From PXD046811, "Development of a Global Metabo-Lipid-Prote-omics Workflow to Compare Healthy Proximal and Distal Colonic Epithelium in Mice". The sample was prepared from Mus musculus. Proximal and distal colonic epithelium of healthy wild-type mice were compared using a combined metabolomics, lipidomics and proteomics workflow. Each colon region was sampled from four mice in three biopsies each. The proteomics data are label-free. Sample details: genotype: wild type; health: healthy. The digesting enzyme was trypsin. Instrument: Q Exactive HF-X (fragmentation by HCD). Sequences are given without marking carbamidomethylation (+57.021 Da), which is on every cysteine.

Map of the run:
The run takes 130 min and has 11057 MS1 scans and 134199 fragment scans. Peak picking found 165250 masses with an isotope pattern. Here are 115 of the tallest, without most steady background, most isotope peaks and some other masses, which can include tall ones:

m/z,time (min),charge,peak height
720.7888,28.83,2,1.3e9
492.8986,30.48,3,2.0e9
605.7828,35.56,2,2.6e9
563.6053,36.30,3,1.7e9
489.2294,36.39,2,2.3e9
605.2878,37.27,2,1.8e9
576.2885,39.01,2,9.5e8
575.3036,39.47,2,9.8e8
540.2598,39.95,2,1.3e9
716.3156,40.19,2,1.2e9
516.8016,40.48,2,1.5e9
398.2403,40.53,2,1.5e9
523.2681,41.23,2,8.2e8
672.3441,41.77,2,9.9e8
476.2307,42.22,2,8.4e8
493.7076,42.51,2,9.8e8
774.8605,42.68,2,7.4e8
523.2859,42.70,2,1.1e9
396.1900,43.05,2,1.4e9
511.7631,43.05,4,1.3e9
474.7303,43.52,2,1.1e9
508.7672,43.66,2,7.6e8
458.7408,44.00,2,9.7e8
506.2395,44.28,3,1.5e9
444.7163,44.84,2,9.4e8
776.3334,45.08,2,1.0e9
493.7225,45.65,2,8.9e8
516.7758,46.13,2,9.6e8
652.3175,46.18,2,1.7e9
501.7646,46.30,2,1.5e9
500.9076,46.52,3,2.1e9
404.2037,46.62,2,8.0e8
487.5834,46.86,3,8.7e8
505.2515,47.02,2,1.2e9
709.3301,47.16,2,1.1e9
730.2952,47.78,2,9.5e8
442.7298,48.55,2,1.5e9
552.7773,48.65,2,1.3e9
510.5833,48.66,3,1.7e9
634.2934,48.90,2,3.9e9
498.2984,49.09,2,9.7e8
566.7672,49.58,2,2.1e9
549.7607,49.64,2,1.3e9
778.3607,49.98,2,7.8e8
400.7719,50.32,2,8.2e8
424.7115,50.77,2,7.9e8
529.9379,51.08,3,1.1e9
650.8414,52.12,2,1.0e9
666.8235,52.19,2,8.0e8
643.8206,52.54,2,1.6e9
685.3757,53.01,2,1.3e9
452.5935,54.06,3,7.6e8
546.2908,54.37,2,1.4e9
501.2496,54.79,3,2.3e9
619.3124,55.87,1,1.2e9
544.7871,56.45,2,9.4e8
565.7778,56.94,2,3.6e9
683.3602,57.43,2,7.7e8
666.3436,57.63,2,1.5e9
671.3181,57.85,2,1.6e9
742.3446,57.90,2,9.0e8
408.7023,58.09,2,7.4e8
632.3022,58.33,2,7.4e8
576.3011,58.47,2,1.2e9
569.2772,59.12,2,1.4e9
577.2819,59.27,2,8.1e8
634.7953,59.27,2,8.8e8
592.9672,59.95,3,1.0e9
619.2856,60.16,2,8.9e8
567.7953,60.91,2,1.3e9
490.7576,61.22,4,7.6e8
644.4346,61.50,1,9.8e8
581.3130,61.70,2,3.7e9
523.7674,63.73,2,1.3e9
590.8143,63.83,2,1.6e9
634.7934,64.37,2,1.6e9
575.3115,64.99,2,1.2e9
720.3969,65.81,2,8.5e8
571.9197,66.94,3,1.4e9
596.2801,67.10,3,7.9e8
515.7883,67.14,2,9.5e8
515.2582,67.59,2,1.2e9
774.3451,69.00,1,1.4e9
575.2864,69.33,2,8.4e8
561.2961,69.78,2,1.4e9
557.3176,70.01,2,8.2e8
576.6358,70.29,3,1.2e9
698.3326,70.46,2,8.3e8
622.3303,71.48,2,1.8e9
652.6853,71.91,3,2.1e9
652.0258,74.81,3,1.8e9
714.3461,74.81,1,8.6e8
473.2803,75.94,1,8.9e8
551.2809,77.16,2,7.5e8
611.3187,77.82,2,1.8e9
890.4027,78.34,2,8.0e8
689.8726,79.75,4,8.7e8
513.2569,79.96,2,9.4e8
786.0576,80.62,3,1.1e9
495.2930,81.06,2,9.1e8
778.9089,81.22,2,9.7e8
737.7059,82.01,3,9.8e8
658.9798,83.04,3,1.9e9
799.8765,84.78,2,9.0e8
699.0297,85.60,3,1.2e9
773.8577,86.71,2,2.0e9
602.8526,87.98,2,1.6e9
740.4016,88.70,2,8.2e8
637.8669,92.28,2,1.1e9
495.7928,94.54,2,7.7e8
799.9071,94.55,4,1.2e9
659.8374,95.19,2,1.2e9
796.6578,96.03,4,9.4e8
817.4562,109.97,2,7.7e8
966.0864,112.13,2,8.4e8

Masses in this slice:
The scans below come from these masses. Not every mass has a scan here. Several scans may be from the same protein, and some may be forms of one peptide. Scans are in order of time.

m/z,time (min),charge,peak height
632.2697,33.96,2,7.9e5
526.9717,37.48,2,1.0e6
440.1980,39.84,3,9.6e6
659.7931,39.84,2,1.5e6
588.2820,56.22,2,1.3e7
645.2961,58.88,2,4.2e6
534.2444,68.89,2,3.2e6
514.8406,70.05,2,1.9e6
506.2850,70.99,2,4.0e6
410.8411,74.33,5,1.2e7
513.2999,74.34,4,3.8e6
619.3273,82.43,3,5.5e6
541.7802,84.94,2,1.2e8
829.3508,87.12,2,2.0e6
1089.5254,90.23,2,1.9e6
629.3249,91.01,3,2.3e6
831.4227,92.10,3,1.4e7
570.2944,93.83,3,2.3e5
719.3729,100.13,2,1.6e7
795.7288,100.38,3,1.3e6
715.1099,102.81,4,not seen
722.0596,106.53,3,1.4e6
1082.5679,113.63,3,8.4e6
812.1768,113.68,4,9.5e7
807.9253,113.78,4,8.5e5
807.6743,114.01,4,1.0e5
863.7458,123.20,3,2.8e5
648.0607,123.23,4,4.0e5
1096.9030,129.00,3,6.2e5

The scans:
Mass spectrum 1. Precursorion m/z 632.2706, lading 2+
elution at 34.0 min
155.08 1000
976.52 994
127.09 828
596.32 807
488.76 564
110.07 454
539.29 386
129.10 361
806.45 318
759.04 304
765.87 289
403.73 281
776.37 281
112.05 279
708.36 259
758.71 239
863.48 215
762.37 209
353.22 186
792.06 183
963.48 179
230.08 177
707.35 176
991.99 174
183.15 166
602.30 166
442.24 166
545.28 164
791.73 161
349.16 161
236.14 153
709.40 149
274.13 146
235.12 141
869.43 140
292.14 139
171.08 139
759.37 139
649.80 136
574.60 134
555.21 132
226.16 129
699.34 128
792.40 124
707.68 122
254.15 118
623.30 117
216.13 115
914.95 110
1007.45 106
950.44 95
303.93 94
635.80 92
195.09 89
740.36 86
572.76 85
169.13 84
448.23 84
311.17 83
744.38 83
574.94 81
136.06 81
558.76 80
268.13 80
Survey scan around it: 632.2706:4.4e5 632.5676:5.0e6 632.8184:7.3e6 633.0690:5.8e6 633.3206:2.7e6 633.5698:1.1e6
Top candidate: DNLNDDEVDSK (highly likely, 90%)
Source protein: Tyrosine-protein kinase Lyn (Lyn, P25911)
Annotation: 129.10 = y1-18 | 230.08 = b2 | 349.16 = y3 | 555.21 = b5-17 | 448.23 = y4

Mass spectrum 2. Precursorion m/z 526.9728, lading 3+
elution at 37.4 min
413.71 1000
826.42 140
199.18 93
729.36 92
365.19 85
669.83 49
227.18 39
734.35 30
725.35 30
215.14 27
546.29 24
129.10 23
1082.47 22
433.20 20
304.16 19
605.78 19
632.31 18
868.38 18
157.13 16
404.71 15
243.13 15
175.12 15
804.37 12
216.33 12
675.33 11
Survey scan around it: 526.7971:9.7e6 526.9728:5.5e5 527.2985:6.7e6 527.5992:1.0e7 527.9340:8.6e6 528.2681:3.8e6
Top candidate: MYRRLGEALLLSR selected as M+1 (about even, 60%)
Source protein: Glutamate dehydrogenase 1, mitochondrial (Glud1, P26443), if the peptide is right
Annotation: 433.20 = b3-18 | 304.16 = b4^2 | 175.12 = y1

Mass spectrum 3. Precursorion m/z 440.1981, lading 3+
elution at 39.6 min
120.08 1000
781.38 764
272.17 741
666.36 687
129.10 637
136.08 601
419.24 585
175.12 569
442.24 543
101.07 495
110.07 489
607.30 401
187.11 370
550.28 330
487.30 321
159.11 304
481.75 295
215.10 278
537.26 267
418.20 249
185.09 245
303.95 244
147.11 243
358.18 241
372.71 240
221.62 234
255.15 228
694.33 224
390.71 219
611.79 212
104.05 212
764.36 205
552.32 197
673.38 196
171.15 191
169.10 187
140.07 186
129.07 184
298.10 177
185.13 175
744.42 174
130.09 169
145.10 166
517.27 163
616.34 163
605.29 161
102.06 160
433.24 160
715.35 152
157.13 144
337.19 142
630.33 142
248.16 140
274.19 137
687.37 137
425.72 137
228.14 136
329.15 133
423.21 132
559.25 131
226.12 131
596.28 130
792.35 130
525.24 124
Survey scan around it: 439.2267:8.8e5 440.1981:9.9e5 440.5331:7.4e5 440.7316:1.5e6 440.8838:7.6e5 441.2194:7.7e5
Top candidate: GACHGQTGMFPR (almost certain, 99%)
Source protein: Growth factor receptor-bound protein 2 (Grb2, Q60631)
Annotation: 120.08 = imm(F) | 272.17 = y2 | 419.24 = y3 | 175.12 = y1 | 101.07 = a2 | 110.07 = imm(H) | 607.30 = y5 | 550.28 = y4 | 255.15 = y2-17 | 104.05 = imm(M) | 129.07 = b2

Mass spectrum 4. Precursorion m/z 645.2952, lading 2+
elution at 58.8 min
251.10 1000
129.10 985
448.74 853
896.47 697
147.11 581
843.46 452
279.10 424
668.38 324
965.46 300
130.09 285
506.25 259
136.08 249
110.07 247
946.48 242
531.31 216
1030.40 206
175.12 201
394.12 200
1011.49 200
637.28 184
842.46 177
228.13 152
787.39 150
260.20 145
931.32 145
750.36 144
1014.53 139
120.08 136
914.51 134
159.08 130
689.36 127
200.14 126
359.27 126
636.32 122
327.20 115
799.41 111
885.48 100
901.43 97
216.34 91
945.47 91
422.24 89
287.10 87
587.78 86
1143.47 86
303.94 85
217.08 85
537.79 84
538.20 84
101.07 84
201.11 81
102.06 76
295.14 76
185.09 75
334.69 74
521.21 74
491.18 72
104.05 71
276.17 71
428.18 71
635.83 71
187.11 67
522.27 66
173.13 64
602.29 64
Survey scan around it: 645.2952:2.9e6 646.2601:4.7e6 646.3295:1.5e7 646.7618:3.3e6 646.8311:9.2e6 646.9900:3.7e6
Top candidate: DYDPMHGDVIK (almost certain, 99%)
Source protein: Tyrosine-protein kinase Lyn (Lyn, P25911)
Annotation: 251.10 = a2 | 129.10 = y1-18 | 448.74 = y8^2 | 896.47 = y8 | 147.11 = y1 | 279.10 = b2 | 668.38 = y6 | 130.09 = y1-17 | 506.25 = y9^2 | 136.08 = imm(Y) | 110.07 = imm(H) | 531.31 = y5 | 1030.40 = b9 | 394.12 = b3 | 1011.49 = y9 | 637.28 = PMHGDV internal | 260.20 = y2 | 931.32 = b8 | 359.27 = y3 | 799.41 = y7 | 587.78 = y10^2 | 1143.47 = b10 | 334.69 = y6^2 | 491.18 = b4 | 104.05 = imm(M)

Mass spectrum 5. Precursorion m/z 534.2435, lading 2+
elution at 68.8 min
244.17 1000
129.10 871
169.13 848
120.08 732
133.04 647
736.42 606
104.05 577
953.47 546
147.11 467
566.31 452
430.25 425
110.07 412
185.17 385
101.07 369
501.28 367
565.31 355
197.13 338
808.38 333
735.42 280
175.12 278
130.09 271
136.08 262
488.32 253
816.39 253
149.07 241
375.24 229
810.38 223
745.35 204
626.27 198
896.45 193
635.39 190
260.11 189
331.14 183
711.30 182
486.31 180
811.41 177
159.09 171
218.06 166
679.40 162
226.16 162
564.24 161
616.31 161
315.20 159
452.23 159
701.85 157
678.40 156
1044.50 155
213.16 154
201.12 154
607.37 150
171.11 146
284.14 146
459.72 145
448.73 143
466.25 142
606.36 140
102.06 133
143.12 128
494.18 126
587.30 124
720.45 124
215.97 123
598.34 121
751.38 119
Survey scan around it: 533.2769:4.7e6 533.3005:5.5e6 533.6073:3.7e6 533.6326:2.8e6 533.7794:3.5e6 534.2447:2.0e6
Top candidate: MQCFWAPK (almost certain, 99%)
Source protein: CD55 molecule, decay accelerating factor for complement (Cd55, F7BP06)
Annotation: 244.17 = y2 | 129.10 = y1-18 | 120.08 = imm(F) | 133.04 = imm(C(cam)) | 104.05 = imm(M) | 147.11 = y1 | 101.07 = imm(Q) | 501.28 = y4 | 808.38 = y6 | 130.09 = y1-17 | 260.11 = b2 | 159.09 = imm(W) | 226.16 = y2-18 | 315.20 = y3 | 494.18 = CFW internal
Probable co-eluting peptide: LGCGILNYR [z=2] - 171.11 = b2 | 175.12 = y1 | 331.14 = b3 | 452.23 = y3 | 565.31 = y4 | 678.40 = y5 | 735.42 = y6

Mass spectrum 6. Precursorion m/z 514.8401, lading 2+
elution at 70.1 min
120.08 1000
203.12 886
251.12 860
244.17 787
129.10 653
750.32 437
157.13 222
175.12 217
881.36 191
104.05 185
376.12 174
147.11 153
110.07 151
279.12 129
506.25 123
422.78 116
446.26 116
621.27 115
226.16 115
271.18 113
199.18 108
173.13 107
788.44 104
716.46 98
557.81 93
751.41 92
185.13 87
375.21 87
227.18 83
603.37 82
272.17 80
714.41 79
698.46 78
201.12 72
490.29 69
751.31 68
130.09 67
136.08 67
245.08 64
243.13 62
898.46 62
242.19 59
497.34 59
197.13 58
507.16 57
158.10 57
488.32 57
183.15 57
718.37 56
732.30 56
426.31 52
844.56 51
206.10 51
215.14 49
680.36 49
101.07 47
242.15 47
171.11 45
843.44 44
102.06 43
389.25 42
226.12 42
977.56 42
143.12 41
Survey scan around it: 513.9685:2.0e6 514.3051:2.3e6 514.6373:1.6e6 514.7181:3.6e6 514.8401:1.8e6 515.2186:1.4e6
Top candidate: ALKLLKTEL (highly likely, 90%)
Source protein: Anterior gradient protein 2 homolog (Agr2, O88312)
Annotation: 157.13 = a2 | 422.78 = y7^2 | 716.46 = y6 | 185.13 = b2 | 603.37 = y5 | 698.46 = y6-18 | 490.29 = y4 | 243.13 = y2-18 | 426.31 = b4 | 844.56 = y7 | 102.06 = imm(E)

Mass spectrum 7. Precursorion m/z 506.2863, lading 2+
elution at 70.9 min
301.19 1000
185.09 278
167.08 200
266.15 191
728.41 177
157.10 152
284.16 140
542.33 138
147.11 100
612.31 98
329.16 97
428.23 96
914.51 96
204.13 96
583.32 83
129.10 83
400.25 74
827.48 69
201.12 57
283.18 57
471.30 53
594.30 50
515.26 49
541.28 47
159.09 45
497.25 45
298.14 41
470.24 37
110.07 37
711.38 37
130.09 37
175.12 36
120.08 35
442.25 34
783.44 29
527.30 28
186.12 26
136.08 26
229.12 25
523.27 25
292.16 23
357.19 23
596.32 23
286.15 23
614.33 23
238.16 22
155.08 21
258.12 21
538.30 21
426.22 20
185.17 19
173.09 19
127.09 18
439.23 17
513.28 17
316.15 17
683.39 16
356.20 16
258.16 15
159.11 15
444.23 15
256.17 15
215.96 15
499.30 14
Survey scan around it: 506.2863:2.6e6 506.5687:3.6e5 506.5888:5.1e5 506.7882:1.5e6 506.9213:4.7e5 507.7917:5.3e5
Top candidate: PSVWAAVPGK (almost certain, 99%)
Source protein: Profilin-1 (Pfn1, P62962)
Annotation: 301.19 = y3 | 185.09 = b2 | 167.08 = b2-18 | 266.15 = b3-18 | 728.41 = y7 | 157.10 = a2 | 284.16 = b3 | 542.33 = y6 | 147.11 = y1 | 612.31 = b6 | 329.16 = WAA internal | 428.23 = VWAA internal | 914.51 = y9 | 204.13 = y2 | 129.10 = y1-18 | 400.25 = y4 | 827.48 = y8 | 283.18 = y3-18 | 471.30 = y5 | 594.30 = b6-18 | 541.28 = b5 | 159.09 = imm(W) | 470.24 = b4 | 711.38 = b7 | 130.09 = y1-17 | 442.25 = a4 | 186.12 = y2-18 | 523.27 = b5-18 | 357.19 = VWA internal | 286.15 = VW internal | 155.08 = PG internal | 258.12 = WA internal | 127.09 = PG-28 internal | 513.28 = a5 | 683.39 = a7 | 356.20 = y7-17^2 | 258.16 = VW-28 internal | 444.23 = SVWA internal | 256.17 = a3

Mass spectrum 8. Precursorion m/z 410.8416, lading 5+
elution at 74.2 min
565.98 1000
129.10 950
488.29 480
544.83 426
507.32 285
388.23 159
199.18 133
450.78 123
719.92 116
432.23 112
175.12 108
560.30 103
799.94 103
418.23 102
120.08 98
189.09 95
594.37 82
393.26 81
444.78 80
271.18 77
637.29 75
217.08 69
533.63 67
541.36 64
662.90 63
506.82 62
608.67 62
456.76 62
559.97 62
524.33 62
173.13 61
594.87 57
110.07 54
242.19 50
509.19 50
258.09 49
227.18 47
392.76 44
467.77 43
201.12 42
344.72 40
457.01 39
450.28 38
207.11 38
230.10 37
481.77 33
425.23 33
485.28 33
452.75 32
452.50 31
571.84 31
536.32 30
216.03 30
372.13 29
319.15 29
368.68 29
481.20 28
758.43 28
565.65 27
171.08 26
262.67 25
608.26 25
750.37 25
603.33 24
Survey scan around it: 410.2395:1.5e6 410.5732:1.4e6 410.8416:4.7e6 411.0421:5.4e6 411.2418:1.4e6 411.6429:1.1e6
Top candidate: IIKPCNHVLSLSFPIRR (almost certain, 99%)
Source protein: Glutamate dehydrogenase 1, mitochondrial (Glud1, P26443)
Annotation: 565.98 = y14^3 | 488.29 = y8^2 | 544.83 = y9^2 | 388.23 = y6^2 | 199.18 = a2 | 719.92 = y12^2 | 432.23 = b7^2 | 175.12 = y1 | 799.94 = y13^2 | 120.08 = imm(F) | 594.37 = y10^2 | 444.78 = y7^2 | 271.18 = y4^2 | 533.63 = y13^3 | 541.36 = y4 | 662.90 = y11^2 | 608.67 = y15^3 | 524.33 = y4-17 | 173.13 = LS-28 internal | 110.07 = imm(H) | 242.19 = IK internal | 509.19 = PCNH internal | 258.09 = PC internal | 227.18 = b2 | 201.12 = LS internal | 344.72 = y5^2 | 230.10 = PC-28 internal | 481.77 = b8^2 | 536.32 = y9-17^2 | 372.13 = PCN internal | 758.43 = y6-17 | 262.67 = y4-17^2 | 608.26 = PCNHV internal

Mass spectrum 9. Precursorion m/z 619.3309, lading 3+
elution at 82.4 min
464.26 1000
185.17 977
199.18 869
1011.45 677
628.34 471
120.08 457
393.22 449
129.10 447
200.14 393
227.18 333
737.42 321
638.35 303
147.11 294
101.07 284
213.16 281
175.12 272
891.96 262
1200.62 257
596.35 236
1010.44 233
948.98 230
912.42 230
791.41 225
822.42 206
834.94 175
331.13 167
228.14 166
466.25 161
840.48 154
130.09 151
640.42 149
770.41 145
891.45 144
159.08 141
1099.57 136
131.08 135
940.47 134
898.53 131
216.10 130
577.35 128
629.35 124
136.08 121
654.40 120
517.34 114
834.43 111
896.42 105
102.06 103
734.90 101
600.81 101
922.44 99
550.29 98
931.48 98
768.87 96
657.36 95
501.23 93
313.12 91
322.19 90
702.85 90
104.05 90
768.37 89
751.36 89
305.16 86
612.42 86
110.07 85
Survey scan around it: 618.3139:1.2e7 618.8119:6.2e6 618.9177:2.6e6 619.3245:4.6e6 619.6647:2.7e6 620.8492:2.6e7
Top candidate: LVDSQITCVWHGTLVK (almost certain, 99%)
Source protein: FAST kinase domain-containing protein 4 (Tbrg4, Q91YM4)
Annotation: 185.17 = a2 | 129.10 = y1-18 | 638.35 = b6-18 | 147.11 = y1 | 101.07 = imm(Q) | 213.16 = b2 | 1200.62 = y10 | 822.42 = y14^2 | 331.13 = DSQ internal | 840.48 = y7 | 130.09 = y1-17 | 1099.57 = y9 | 654.40 = y6 | 517.34 = y5 | 600.81 = y10^2 | 550.29 = y9^2 | 657.36 = y11^2 | 313.12 = DSQ-18 internal | 110.07 = imm(H)

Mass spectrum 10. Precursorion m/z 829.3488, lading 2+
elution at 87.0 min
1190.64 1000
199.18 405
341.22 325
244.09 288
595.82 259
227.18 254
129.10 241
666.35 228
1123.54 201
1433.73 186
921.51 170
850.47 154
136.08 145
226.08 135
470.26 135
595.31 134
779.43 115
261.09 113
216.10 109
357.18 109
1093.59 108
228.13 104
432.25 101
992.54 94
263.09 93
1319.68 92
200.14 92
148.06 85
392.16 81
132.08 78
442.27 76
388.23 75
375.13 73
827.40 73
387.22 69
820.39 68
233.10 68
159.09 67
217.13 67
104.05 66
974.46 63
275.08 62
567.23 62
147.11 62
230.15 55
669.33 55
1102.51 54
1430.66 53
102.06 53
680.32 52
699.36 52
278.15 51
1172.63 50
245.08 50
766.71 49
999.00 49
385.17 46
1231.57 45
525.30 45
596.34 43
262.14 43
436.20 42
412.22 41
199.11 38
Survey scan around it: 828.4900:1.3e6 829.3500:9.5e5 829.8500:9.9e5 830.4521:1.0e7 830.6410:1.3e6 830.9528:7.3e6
Top candidate: MENCPDELYDIMK (highly likely, 90%)
Source protein: Tyrosine-protein kinase Lyn (Lyn, P25911)
Annotation: 129.10 = y1-18 | 1123.54 = y9 | 136.08 = imm(Y) | 261.09 = b2 | 375.13 = b3 | 233.10 = a2 | 104.05 = imm(M) | 147.11 = y1 | 669.33 = y5 | 102.06 = imm(E) | 278.15 = y2
Probable co-eluting peptide: QVAQEQFFLMCTR [z=2] - 228.13 = b2 | 436.20 = y3 | 567.23 = y4 | 680.32 = y5 | 974.46 = y7 | 1102.51 = y8 | 1231.57 = y9 | 1430.66 = y11

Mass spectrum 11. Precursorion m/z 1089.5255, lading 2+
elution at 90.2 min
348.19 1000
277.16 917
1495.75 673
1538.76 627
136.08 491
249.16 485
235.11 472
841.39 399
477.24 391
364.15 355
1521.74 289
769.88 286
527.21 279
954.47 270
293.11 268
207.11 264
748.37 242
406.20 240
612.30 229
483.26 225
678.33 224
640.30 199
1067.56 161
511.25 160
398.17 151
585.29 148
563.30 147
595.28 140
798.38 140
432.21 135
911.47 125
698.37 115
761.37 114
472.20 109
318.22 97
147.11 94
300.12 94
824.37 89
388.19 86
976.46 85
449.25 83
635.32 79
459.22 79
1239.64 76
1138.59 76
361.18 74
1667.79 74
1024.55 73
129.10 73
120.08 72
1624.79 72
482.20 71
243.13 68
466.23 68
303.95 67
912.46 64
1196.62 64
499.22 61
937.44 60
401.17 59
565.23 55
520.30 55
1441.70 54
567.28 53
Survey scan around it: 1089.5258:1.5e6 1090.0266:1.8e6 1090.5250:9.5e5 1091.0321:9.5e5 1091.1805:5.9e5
Top candidate: LYAYEPSDTALLYDNMK[Carbamyl]K (highly likely, 90%)
Source protein: Anterior gradient protein 2 homolog (Agr2, O88312)
Annotation: 348.19 = b3 | 277.16 = b2 | 1538.76 = y13 | 136.08 = imm(Y) | 249.16 = a2 | 235.11 = YA internal | 841.39 = y6 | 364.15 = AYE internal | 1521.74 = y13-17 | 769.88 = y13^2 | 527.21 = YAYE internal | 954.47 = y7 | 293.11 = YE internal | 207.11 = YA-28 internal | 612.30 = a5 | 483.26 = a4 | 678.33 = y5 | 640.30 = b5 | 1067.56 = y8 | 511.25 = b4 | 398.17 = YAY internal | 585.29 = PSDTAL internal | 563.30 = y4 | 761.37 = y13-17^2 | 472.20 = PSDTA internal | 318.22 = y2 | 147.11 = y1 | 300.12 = PSD internal | 824.37 = y6-17 | 1239.64 = y10 | 1138.59 = y9 | 1667.79 = y14 | 129.10 = y1-18 | 937.44 = y7-17 | 401.17 = PSDT internal | 1441.70 = y12

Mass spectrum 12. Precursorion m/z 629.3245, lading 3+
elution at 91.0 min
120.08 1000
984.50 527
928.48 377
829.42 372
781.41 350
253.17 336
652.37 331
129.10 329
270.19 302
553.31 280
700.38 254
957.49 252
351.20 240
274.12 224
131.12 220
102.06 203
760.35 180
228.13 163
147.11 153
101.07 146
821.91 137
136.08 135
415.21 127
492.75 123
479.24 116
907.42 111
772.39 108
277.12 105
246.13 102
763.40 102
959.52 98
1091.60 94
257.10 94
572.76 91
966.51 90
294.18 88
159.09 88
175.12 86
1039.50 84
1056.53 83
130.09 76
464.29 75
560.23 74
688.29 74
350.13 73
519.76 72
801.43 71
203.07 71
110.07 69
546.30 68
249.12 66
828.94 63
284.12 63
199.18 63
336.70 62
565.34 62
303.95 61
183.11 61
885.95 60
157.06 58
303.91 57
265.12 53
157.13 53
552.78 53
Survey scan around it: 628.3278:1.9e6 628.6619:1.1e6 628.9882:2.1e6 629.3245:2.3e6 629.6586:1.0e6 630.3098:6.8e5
Top candidate: IRPGEFEQFESTIGFK selected as M+1 (highly likely, 90%)
Source protein: Band 4.1-like protein 3 (Epb41l3, Q9WV92)
Annotation: 120.08 = imm(F) | 928.48 = y8 | 829.42 = b7 | 781.41 = y7 | 253.17 = b2-17 | 652.37 = y6 | 129.10 = y1-18 | 270.19 = b2 | 553.31 = b5 | 700.38 = b6 | 957.49 = b8 | 351.20 = y3 | 102.06 = imm(E) | 147.11 = y1 | 101.07 = imm(Q) | 415.21 = b7^2 | 479.24 = b8^2 | 277.12 = EF internal | 763.40 = y7-18 | 294.18 = y2 | 175.12 = b3-18^2 | 1039.50 = y9-17 | 1056.53 = y9 | 130.09 = y1-17 | 464.29 = y4 | 560.23 = PGEFE internal | 688.29 = PGEFEQ internal | 519.76 = y9-18^2 | 801.43 = a7 | 249.12 = EF-28 internal | 284.12 = PGE internal | 552.78 = b9^2

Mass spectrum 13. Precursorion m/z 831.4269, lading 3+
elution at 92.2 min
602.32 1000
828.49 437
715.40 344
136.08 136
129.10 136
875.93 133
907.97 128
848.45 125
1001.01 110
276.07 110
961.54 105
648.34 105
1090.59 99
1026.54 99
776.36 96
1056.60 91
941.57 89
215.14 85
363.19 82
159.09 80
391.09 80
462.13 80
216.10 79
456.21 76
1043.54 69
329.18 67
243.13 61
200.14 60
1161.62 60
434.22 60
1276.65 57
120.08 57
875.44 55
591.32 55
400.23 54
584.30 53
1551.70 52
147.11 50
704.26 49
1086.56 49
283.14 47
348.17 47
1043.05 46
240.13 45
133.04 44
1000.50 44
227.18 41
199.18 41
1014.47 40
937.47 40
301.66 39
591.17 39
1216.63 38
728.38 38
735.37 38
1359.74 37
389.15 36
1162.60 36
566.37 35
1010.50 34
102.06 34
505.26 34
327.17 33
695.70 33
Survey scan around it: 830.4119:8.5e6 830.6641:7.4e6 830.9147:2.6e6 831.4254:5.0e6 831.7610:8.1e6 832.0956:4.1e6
Top candidate: AKVYEGSILEADCDILIPAASEK (almost certain, 99%)
Source protein: Glutamate dehydrogenase 1, mitochondrial (Glud1, P26443)
Annotation: 602.32 = y6 | 828.49 = y8 | 715.40 = y7 | 136.08 = imm(Y) | 129.10 = y1-18 | 848.45 = b8 | 276.07 = DC internal | 961.54 = b9 | 648.34 = b6 | 1090.59 = b10 | 776.36 = b14^2 | 1056.60 = y10 | 941.57 = y9 | 215.14 = LE-28 internal | 363.19 = y3 | 391.09 = DCD internal | 462.13 = ADCD internal | 456.21 = PAASE internal | 243.13 = LE internal | 200.14 = b2 | 1161.62 = b11 | 434.22 = y4 | 1276.65 = b12 | 591.32 = b5 | 584.30 = y6-18 | 1551.70 = b14 | 147.11 = y1 | 240.13 = PAA internal | 133.04 = imm(C(cam)) | 227.18 = IL internal | 199.18 = IL-28 internal | 937.47 = b17-17^2 | 301.66 = y6^2 | 1216.63 = y11 | 735.37 = b7 | 389.15 = CDI internal | 102.06 = imm(E) | 505.26 = y5 | 327.17 = PAAS internal

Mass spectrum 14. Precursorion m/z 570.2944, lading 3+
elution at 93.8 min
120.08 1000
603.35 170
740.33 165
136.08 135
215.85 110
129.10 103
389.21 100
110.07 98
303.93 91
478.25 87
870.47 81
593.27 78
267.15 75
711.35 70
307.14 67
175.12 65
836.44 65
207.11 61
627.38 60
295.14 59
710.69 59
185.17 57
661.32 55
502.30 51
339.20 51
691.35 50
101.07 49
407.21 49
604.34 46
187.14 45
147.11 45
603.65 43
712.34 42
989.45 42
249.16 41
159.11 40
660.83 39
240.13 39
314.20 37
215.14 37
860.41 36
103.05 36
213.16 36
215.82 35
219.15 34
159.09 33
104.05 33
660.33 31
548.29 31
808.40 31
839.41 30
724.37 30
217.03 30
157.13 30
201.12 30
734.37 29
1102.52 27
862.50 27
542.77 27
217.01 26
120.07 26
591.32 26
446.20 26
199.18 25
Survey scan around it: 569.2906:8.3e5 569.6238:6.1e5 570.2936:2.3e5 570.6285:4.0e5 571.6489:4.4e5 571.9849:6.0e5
Top candidate: DRSSFFVN[Ammonia-loss]GLTLGGQK (more likely than not, 70%)
Source protein: Profilin-1 (Pfn1, P62962), if the peptide is right
Annotation: 120.08 = imm(F) | 603.35 = y6 | 740.33 = b6 | 129.10 = y1-18 | 389.21 = y4 | 478.25 = RSSF internal | 870.47 = y9 | 593.27 = b5 | 267.15 = FF-28 internal | 295.14 = FF internal | 502.30 = y5 | 101.07 = imm(Q) | 187.14 = LT-28 internal | 147.11 = y1 | 712.34 = a6 | 660.83 = b12^2 | 215.14 = LT internal | 839.41 = b7 | 446.20 = b4

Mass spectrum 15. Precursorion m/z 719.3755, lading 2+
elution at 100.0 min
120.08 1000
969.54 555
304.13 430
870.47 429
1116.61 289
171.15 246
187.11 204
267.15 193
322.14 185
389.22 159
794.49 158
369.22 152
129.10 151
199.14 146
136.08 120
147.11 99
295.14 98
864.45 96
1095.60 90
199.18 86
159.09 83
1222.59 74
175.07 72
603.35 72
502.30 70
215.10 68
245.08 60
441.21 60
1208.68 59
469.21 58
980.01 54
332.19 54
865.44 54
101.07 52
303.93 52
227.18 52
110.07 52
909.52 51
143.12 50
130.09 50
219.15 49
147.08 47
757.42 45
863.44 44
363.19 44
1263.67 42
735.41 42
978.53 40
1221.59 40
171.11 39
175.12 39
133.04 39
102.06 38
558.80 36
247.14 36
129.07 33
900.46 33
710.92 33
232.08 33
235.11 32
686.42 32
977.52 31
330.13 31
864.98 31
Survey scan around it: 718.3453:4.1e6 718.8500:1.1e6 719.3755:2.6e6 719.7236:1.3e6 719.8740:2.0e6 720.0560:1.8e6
Top candidate: SSFFVN[Ammonia-loss]GLTLGGQK (more likely than not, 70%)
Source protein: Profilin-1 (Pfn1, P62962), if the peptide is right
Annotation: 120.08 = imm(F) | 969.54 = y10 | 304.13 = b3-18 | 870.47 = y9 | 1116.61 = y11 | 267.15 = FF-28 internal | 322.14 = b3 | 389.22 = y4 | 129.10 = y1-18 | 147.11 = y1 | 295.14 = FF internal | 175.07 = b2 | 603.35 = y6 | 502.30 = y5 | 441.21 = a4 | 469.21 = b4 | 332.19 = y3 | 101.07 = imm(Q) | 143.12 = GL-28 internal | 130.09 = y1-17 | 219.15 = FV-28 internal | 147.08 = a2 | 1263.67 = y12 | 171.11 = GL internal | 558.80 = y11^2 | 247.14 = FV internal | 235.11 = SF internal

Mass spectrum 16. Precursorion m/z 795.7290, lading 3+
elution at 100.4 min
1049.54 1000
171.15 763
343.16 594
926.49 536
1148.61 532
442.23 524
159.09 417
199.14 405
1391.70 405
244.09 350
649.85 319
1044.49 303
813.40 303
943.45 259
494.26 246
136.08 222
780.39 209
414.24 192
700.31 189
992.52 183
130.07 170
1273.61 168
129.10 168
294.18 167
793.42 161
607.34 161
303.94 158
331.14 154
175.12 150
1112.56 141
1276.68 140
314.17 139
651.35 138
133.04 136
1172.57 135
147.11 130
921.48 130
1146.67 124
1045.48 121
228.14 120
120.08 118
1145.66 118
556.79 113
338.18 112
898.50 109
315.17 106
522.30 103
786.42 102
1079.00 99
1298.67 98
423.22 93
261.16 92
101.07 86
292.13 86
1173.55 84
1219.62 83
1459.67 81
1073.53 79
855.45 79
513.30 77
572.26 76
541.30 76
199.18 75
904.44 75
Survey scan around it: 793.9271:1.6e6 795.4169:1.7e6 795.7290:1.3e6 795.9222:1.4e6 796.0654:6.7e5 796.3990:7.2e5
Top candidate: RGWGDQLIWTQTYEEALYR (almost certain, 99%)
Source protein: Anterior gradient protein 2 homolog (Agr2, O88312)
Annotation: 926.49 = b8 | 159.09 = imm(W) | 1044.49 = y8 | 813.40 = b7 | 943.45 = y7 | 136.08 = imm(Y) | 780.39 = y6 | 700.31 = b6 | 1273.61 = y10 | 175.12 = y1 | 1112.56 = b9 | 314.17 = EAL internal | 651.35 = y5 | 1172.57 = y9 | 556.79 = b9^2 | 338.18 = y2 | 522.30 = y4 | 101.07 = imm(Q) | 1459.67 = y11 | 572.26 = b5

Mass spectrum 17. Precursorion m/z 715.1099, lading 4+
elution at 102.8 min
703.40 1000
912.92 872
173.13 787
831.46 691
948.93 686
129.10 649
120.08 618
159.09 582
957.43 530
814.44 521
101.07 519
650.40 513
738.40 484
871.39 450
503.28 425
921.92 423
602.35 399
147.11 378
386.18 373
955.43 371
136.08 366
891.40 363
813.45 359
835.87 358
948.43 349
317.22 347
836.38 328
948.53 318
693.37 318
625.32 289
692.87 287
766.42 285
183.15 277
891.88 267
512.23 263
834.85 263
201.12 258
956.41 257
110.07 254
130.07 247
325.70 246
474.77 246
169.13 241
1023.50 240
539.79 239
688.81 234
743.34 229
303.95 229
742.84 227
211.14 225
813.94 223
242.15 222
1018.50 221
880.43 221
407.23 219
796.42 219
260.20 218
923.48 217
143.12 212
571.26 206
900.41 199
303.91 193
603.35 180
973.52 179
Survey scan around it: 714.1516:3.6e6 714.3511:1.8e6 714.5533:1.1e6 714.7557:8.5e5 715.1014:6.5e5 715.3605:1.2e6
Top candidate: TFHVETPEEREEWATAIQTVADGLK (almost certain, 99%)
Source protein: RAC-alpha serine/threonine-protein kinase (Akt1, P31750)
Annotation: 703.40 = y7 | 912.92 = b15-18^2 | 173.13 = TV-28 internal | 831.46 = y8 | 948.93 = b16-17^2 | 129.10 = y1-18 | 120.08 = imm(F) | 159.09 = imm(W) | 957.43 = b16^2 | 814.44 = y8-17 | 101.07 = imm(Q) | 871.39 = b14^2 | 503.28 = y5 | 921.92 = b15^2 | 602.35 = y6 | 147.11 = y1 | 386.18 = b3 | 813.45 = y8-18 | 835.87 = b13^2 | 948.43 = b16-18^2 | 317.22 = y3 | 201.12 = TV internal | 110.07 = imm(H) | 1023.50 = y18^2 | 743.34 = b12^2+i | 742.84 = b12^2 | 242.15 = IQ internal | 407.23 = y8-18^2 | 260.20 = y2

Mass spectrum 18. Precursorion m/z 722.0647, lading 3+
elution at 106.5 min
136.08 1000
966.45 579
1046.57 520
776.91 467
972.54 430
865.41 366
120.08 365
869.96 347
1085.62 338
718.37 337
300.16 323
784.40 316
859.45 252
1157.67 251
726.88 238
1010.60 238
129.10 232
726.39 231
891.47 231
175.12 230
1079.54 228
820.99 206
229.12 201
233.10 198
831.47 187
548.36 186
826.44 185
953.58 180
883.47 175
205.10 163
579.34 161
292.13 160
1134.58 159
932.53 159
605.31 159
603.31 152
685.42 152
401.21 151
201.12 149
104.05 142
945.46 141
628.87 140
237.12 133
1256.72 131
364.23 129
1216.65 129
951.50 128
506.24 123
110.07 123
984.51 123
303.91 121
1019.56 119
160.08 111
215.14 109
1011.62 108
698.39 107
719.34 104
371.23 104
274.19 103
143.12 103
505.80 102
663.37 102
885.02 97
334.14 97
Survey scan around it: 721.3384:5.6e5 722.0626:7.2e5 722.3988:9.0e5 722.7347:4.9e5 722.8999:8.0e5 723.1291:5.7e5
Top candidate: MTYQSIAIVFGPTLLKPER (almost certain, 99%)
Source protein: Rho GTPase-activating protein 12 (Arhgap12, Q8C0D4)
Annotation: 136.08 = imm(Y) | 120.08 = imm(F) | 1157.67 = y10 | 1010.60 = y9 | 175.12 = y1 | 820.99 = y15^2 | 233.10 = b2 | 953.58 = y8 | 205.10 = a2 | 579.34 = y10^2 | 685.42 = y12^2 | 401.21 = y3 | 104.05 = imm(M) | 628.87 = y11^2 | 1256.72 = y11 | 505.80 = y9^2 | 885.02 = y16^2

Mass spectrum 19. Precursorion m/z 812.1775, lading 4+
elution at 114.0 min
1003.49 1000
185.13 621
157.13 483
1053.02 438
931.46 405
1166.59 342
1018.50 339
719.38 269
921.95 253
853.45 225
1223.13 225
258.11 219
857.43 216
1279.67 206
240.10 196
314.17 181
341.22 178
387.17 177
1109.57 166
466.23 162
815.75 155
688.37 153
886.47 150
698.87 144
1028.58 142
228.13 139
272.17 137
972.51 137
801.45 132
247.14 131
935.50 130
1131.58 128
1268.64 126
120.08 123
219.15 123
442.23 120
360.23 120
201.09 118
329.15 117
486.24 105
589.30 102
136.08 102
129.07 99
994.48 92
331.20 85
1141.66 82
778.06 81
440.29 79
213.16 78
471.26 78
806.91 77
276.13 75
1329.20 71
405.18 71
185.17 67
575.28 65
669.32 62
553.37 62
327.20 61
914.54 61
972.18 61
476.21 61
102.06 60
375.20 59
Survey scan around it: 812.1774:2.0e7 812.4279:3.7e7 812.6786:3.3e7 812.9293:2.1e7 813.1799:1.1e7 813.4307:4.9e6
Top candidate: LAEQFVLLNLVYETTDKHLSPDGQYVPR (almost certain, 99%)
Source protein: Anterior gradient protein 2 homolog (Agr2, O88312)
Annotation: 1003.49 = y17^2 | 185.13 = b2 | 157.13 = a2 | 1053.02 = y18^2 | 931.46 = y8 | 1166.59 = y20^2 | 1018.50 = y9 | 719.38 = y6 | 921.95 = y16^2 | 853.45 = y22^3 | 1223.13 = y21^2 | 258.11 = EQ internal | 857.43 = y15^2 | 1279.67 = y22^2 | 240.10 = EQ-18 internal | 314.17 = b3 | 341.22 = LLN internal | 387.17 = EQF-18 internal | 1109.57 = y19^2 | 466.23 = y8^2 | 815.75 = y21^3 | 688.37 = b6 | 886.47 = y23^3 | 698.87 = y12^2 | 1028.58 = b9 | 228.13 = LN internal | 272.17 = y2 | 801.45 = b7 | 247.14 = FV internal | 935.50 = y24^3 | 1131.58 = y10 | 1268.64 = y11 | 120.08 = imm(F) | 219.15 = FV-28 internal | 442.23 = b4 | 360.23 = FVL internal | 201.09 = AE internal | 329.15 = AEQ internal | 589.30 = b5 | 136.08 = imm(Y) | 994.48 = y17-18^2 | 1141.66 = b10 | 778.06 = y20^3 | 440.29 = VLLN internal | 213.16 = VL internal | 806.91 = y14^2 | 276.13 = QF internal | 1329.20 = y23^2 | 405.18 = EQF internal | 185.17 = VL-28 internal | 669.32 = y17^3 | 327.20 = NLV internal | 914.54 = b8 | 476.21 = AEQF internal | 102.06 = imm(E) | 375.20 = QFV internal

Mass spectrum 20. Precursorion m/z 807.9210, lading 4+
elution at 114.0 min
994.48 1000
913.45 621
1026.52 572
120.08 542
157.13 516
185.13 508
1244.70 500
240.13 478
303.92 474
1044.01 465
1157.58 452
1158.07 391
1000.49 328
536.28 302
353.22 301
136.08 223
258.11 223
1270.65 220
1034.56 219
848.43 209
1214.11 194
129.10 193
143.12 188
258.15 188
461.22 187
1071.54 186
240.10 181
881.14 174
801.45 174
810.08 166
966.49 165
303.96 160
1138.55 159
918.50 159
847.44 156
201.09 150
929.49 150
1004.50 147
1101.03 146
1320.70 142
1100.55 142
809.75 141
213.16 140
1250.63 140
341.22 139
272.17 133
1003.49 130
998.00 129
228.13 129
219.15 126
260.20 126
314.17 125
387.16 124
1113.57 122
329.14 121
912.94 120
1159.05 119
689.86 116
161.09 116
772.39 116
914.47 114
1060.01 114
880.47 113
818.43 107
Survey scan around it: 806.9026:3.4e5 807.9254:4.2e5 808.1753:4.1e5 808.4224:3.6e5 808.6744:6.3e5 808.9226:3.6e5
Top candidate: LAEQFVLLN[Ammonia-loss]LVYETTDKHLSPDGQYVPR (less likely, 20%) or LAEQFVLLNLVYETTDKHLSPDGQ[Ammonia-loss]YVPR (less likely, 10%)
Source protein: Anterior gradient protein 2 homolog (Agr2, O88312), if the peptide is right
Annotation, taking the likeliest candidate: 994.48 = y17-18^2 | 913.45 = y8-18 | 120.08 = imm(F) | 157.13 = a2 | 185.13 = b2 | 1044.01 = y18-18^2 | 1158.07 = y20^2 | 1000.49 = y9-18 | 136.08 = imm(Y) | 258.11 = EQ internal | 848.43 = y15-18^2 | 240.10 = EQ-18 internal | 801.45 = b7 | 810.08 = y21^3 | 201.09 = AE internal | 1101.03 = y19-17^2 | 1320.70 = y23^2 | 1100.55 = y19-18^2 | 213.16 = VL internal | 1250.63 = y11-18 | 272.17 = y2 | 1003.49 = y17^2 | 314.17 = b3 | 1113.57 = y10-18 | 329.14 = AEQ internal | 912.94 = y16-18^2 | 689.86 = y12-18^2 | 772.39 = y20^3

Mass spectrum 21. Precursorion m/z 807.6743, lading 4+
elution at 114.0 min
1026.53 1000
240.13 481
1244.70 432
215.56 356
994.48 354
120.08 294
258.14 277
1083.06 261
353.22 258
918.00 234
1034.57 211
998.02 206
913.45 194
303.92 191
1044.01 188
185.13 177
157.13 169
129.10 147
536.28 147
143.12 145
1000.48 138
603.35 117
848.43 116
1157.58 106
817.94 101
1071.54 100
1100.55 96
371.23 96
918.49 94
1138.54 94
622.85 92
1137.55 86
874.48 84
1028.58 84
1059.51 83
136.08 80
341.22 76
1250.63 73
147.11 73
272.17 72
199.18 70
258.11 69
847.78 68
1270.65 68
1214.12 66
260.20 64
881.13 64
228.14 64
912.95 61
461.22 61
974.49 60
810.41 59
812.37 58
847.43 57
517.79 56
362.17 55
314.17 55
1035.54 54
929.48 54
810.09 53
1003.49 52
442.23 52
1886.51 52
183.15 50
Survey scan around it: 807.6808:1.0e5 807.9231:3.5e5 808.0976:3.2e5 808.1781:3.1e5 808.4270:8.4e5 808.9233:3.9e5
Relative to scan 19, the neutral mass is about 18.01 Da lighter. Recurring here: that scan's b2, b3, b4, b9 and y2. Moved by the same mass, divided by the ion's charge: scan 19's y8 to 913.45, y9 to 1000.48, y11 to 1250.63, y15^2 to 848.43, y16^2 to 912.95.
Top candidate: LAEQFVLLNLVYETTDKHLSPD[Dehydrated]GQYVPR (more likely than not, 80%)
Source protein: Anterior gradient protein 2 homolog (Agr2, O88312), if the peptide is right
Annotation: 994.48 = y17^2 | 120.08 = imm(F) | 913.45 = y8 | 1044.01 = y18^2 | 185.13 = b2 | 157.13 = a2 | 1000.48 = y9 | 848.43 = y15^2 | 1157.58 = y20^2 | 1100.55 = y19^2 | 1028.58 = b9 | 136.08 = imm(Y) | 341.22 = LLN internal | 1250.63 = y11 | 272.17 = y2 | 1270.65 = y22^2 | 1214.12 = y21^2 | 912.95 = y16^2 | 847.43 = y22^3 | 314.17 = b3 | 929.48 = y24^3 | 442.23 = b4

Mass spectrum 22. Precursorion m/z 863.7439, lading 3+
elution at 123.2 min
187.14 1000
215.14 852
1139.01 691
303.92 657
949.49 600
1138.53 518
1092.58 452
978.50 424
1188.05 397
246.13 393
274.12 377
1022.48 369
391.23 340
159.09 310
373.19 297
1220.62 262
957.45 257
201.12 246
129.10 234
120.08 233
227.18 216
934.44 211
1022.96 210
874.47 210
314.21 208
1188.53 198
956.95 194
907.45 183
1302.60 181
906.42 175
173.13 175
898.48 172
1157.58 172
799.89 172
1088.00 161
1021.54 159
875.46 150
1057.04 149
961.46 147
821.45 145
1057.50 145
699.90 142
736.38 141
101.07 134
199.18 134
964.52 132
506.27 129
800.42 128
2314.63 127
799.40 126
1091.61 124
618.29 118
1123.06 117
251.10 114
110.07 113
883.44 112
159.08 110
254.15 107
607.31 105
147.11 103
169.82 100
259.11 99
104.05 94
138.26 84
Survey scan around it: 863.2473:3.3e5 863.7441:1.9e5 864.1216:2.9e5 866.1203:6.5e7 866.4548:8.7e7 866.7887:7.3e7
Top candidate: TLVTMMTMAGHLSESLMNHLEDK (highly likely, 90%)
Source protein: FAST kinase domain-containing protein 4 (Tbrg4, Q91YM4)
Annotation: 187.14 = a2 | 215.14 = b2 | 1138.53 = y20^2 | 1188.05 = y21^2 | 1022.48 = y18^2 | 957.45 = y17^2+i | 129.10 = y1-18 | 314.21 = b3 | 956.95 = y17^2 | 1302.60 = y11 | 906.42 = y16^2 | 1088.00 = y19^2 | 110.07 = imm(H) | 147.11 = y1 | 104.05 = imm(M)
Probable co-eluting peptide: CIVVEEGKEILVGDVGATITDPFK [z=3] - 274.12 = b2 | 373.19 = b3 | 391.23 = y3 | 607.31 = y5 | 821.45 = y7 | 1220.62 = y12

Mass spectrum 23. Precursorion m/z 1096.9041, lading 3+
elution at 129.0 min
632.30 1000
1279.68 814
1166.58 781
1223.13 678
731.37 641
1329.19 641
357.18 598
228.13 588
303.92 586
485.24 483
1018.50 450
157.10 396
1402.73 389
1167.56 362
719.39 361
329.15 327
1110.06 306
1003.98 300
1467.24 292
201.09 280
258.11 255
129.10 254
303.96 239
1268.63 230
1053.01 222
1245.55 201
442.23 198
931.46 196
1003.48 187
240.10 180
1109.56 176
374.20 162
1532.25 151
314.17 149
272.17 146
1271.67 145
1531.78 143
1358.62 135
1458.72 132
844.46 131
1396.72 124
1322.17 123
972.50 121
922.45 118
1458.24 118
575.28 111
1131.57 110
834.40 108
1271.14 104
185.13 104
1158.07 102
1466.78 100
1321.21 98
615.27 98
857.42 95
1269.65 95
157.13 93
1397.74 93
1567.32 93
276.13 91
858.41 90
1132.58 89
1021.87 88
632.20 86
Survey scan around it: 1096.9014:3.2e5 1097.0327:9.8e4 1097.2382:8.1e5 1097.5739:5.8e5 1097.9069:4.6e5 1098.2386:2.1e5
Relative to scan 19, this peptide measures about 43.01 Da heavier. Recurring here: scan 19's y15^2, y17^2, y18^2, y19^2, y20^2, y21^2, y22^2 and y23^2. Shifted by that mass: that scan's b2 to 228.13, b3 to 357.18, b4 to 485.24, b5 to 632.30, b6 to 731.37.
Top candidate: [Carbamyl]-LAEQFVLLNLVYETTDKHLSPDGQYVPR (highly likely, 90%)
Source protein: Anterior gradient protein 2 homolog (Agr2, O88312)
Annotation: 632.30 = b5 | 1279.68 = y22^2 | 1166.58 = y20^2 | 1223.13 = y21^2 | 731.37 = b6 | 1329.19 = y23^2 | 357.18 = b3 | 228.13 = b2 | 485.24 = b4 | 1018.50 = y9 | 157.10 = b1 | 1402.73 = y24^2 | 719.39 = y6 | 329.15 = AEQ internal | 1110.06 = y19^2+i | 1003.98 = y17^2+i | 201.09 = AE internal | 258.11 = EQ internal | 129.10 = a1 | 1268.63 = y11 | 1053.01 = y18^2 | 931.46 = y8 | 1003.48 = y17^2 | 240.10 = EQ-18 internal | 1109.56 = y19^2 | 272.17 = y2 | 844.46 = b7 | 1396.72 = y12 | 1458.24 = y25-17^2 | 1131.57 = y10 | 834.40 = y7 | 1271.14 = y22-17^2 | 1158.07 = y20-17^2 | 1466.78 = y25^2 | 615.27 = b5-17 | 857.42 = y15^2 | 276.13 = QF internal

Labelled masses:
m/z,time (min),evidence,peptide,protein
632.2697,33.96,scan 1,DNLNDDEVDSK,Lyn
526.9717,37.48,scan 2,MYRRLGEALLLSR selected as M+1 (uncertain),"Glud1, if the peptide is right"
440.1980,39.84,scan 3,GACHGQTGMFPR,Grb2
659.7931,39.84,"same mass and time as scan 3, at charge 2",GACHGQTGMFPR,Grb2
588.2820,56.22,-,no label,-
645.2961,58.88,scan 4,DYDPMHGDVIK,Lyn
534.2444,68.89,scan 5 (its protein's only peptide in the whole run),MQCFWAPK,Cd55 (rests on one peptide)
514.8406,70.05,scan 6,ALKLLKTEL,Agr2
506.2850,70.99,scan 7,PSVWAAVPGK,Pfn1
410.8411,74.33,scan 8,IIKPCNHVLSLSFPIRR,Glud1
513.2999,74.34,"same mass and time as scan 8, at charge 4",IIKPCNHVLSLSFPIRR,Glud1
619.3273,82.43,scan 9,LVDSQITCVWHGTLVK,Tbrg4
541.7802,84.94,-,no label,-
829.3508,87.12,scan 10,MENCPDELYDIMK,Lyn
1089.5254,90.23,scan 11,LYAYEPSDTALLYDNMK[Carbamyl]K,Agr2
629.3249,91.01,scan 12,IRPGEFEQFESTIGFK selected as M+1,Epb41l3
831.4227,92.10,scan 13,AKVYEGSILEADCDILIPAASEK,Glud1
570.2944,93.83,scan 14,DRSSFFVN[Ammonia-loss]GLTLGGQK (uncertain),"Pfn1, if the peptide is right"
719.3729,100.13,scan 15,SSFFVN[Ammonia-loss]GLTLGGQK (uncertain),"Pfn1, if the peptide is right"
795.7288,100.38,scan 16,RGWGDQLIWTQTYEEALYR,Agr2
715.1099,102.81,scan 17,TFHVETPEEREEWATAIQTVADGLK,Akt1
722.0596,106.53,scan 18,MTYQSIAIVFGPTLLKPER,Arhgap12
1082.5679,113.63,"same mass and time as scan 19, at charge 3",LAEQFVLLNLVYETTDKHLSPDGQYVPR,Agr2
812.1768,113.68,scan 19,LAEQFVLLNLVYETTDKHLSPDGQYVPR,Agr2
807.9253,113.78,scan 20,LAEQFVLLN[Ammonia-loss]LVYETTDKHLSPDGQYVPR (only a guess),"Agr2, if the peptide is right"
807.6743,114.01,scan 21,LAEQFVLLNLVYETTDKHLSPD[Dehydrated]GQYVPR (uncertain),"Agr2, if the peptide is right"
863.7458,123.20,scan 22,TLVTMMTMAGHLSESLMNHLEDK,Tbrg4
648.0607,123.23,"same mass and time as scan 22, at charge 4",TLVTMMTMAGHLSESLMNHLEDK,Tbrg4
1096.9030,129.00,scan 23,[Carbamyl]-LAEQFVLLNLVYETTDKHLSPDGQYVPR,Agr2

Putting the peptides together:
- Scans 1, 4 and 10: 3 peptides of Tyrosine-protein kinase Lyn (Lyn, P25911). These scans cover residues 10-20, 171-181 and 465-477 of its 512 residues.
- Scans 6, 11, 16, 19 and 23: 4 peptides of Anterior gradient protein 2 homolog (Agr2, O88312). These scans cover residues 46-64, 100-127 and 149-175 of its 175 residues. Scans 20 and 21 may belong here too.
- Scans 8 and 13: 2 peptides of Glutamate dehydrogenase 1, mitochondrial (Glud1, P26443). These scans cover residues 108-124 and 364-386 of its 558 residues. Scan 2 may belong here too.
- Scans 9 and 22: 2 peptides of FAST kinase domain-containing protein 4 (Tbrg4, Q91YM4). These scans cover residues 131-146 and 221-243 of its 630 residues.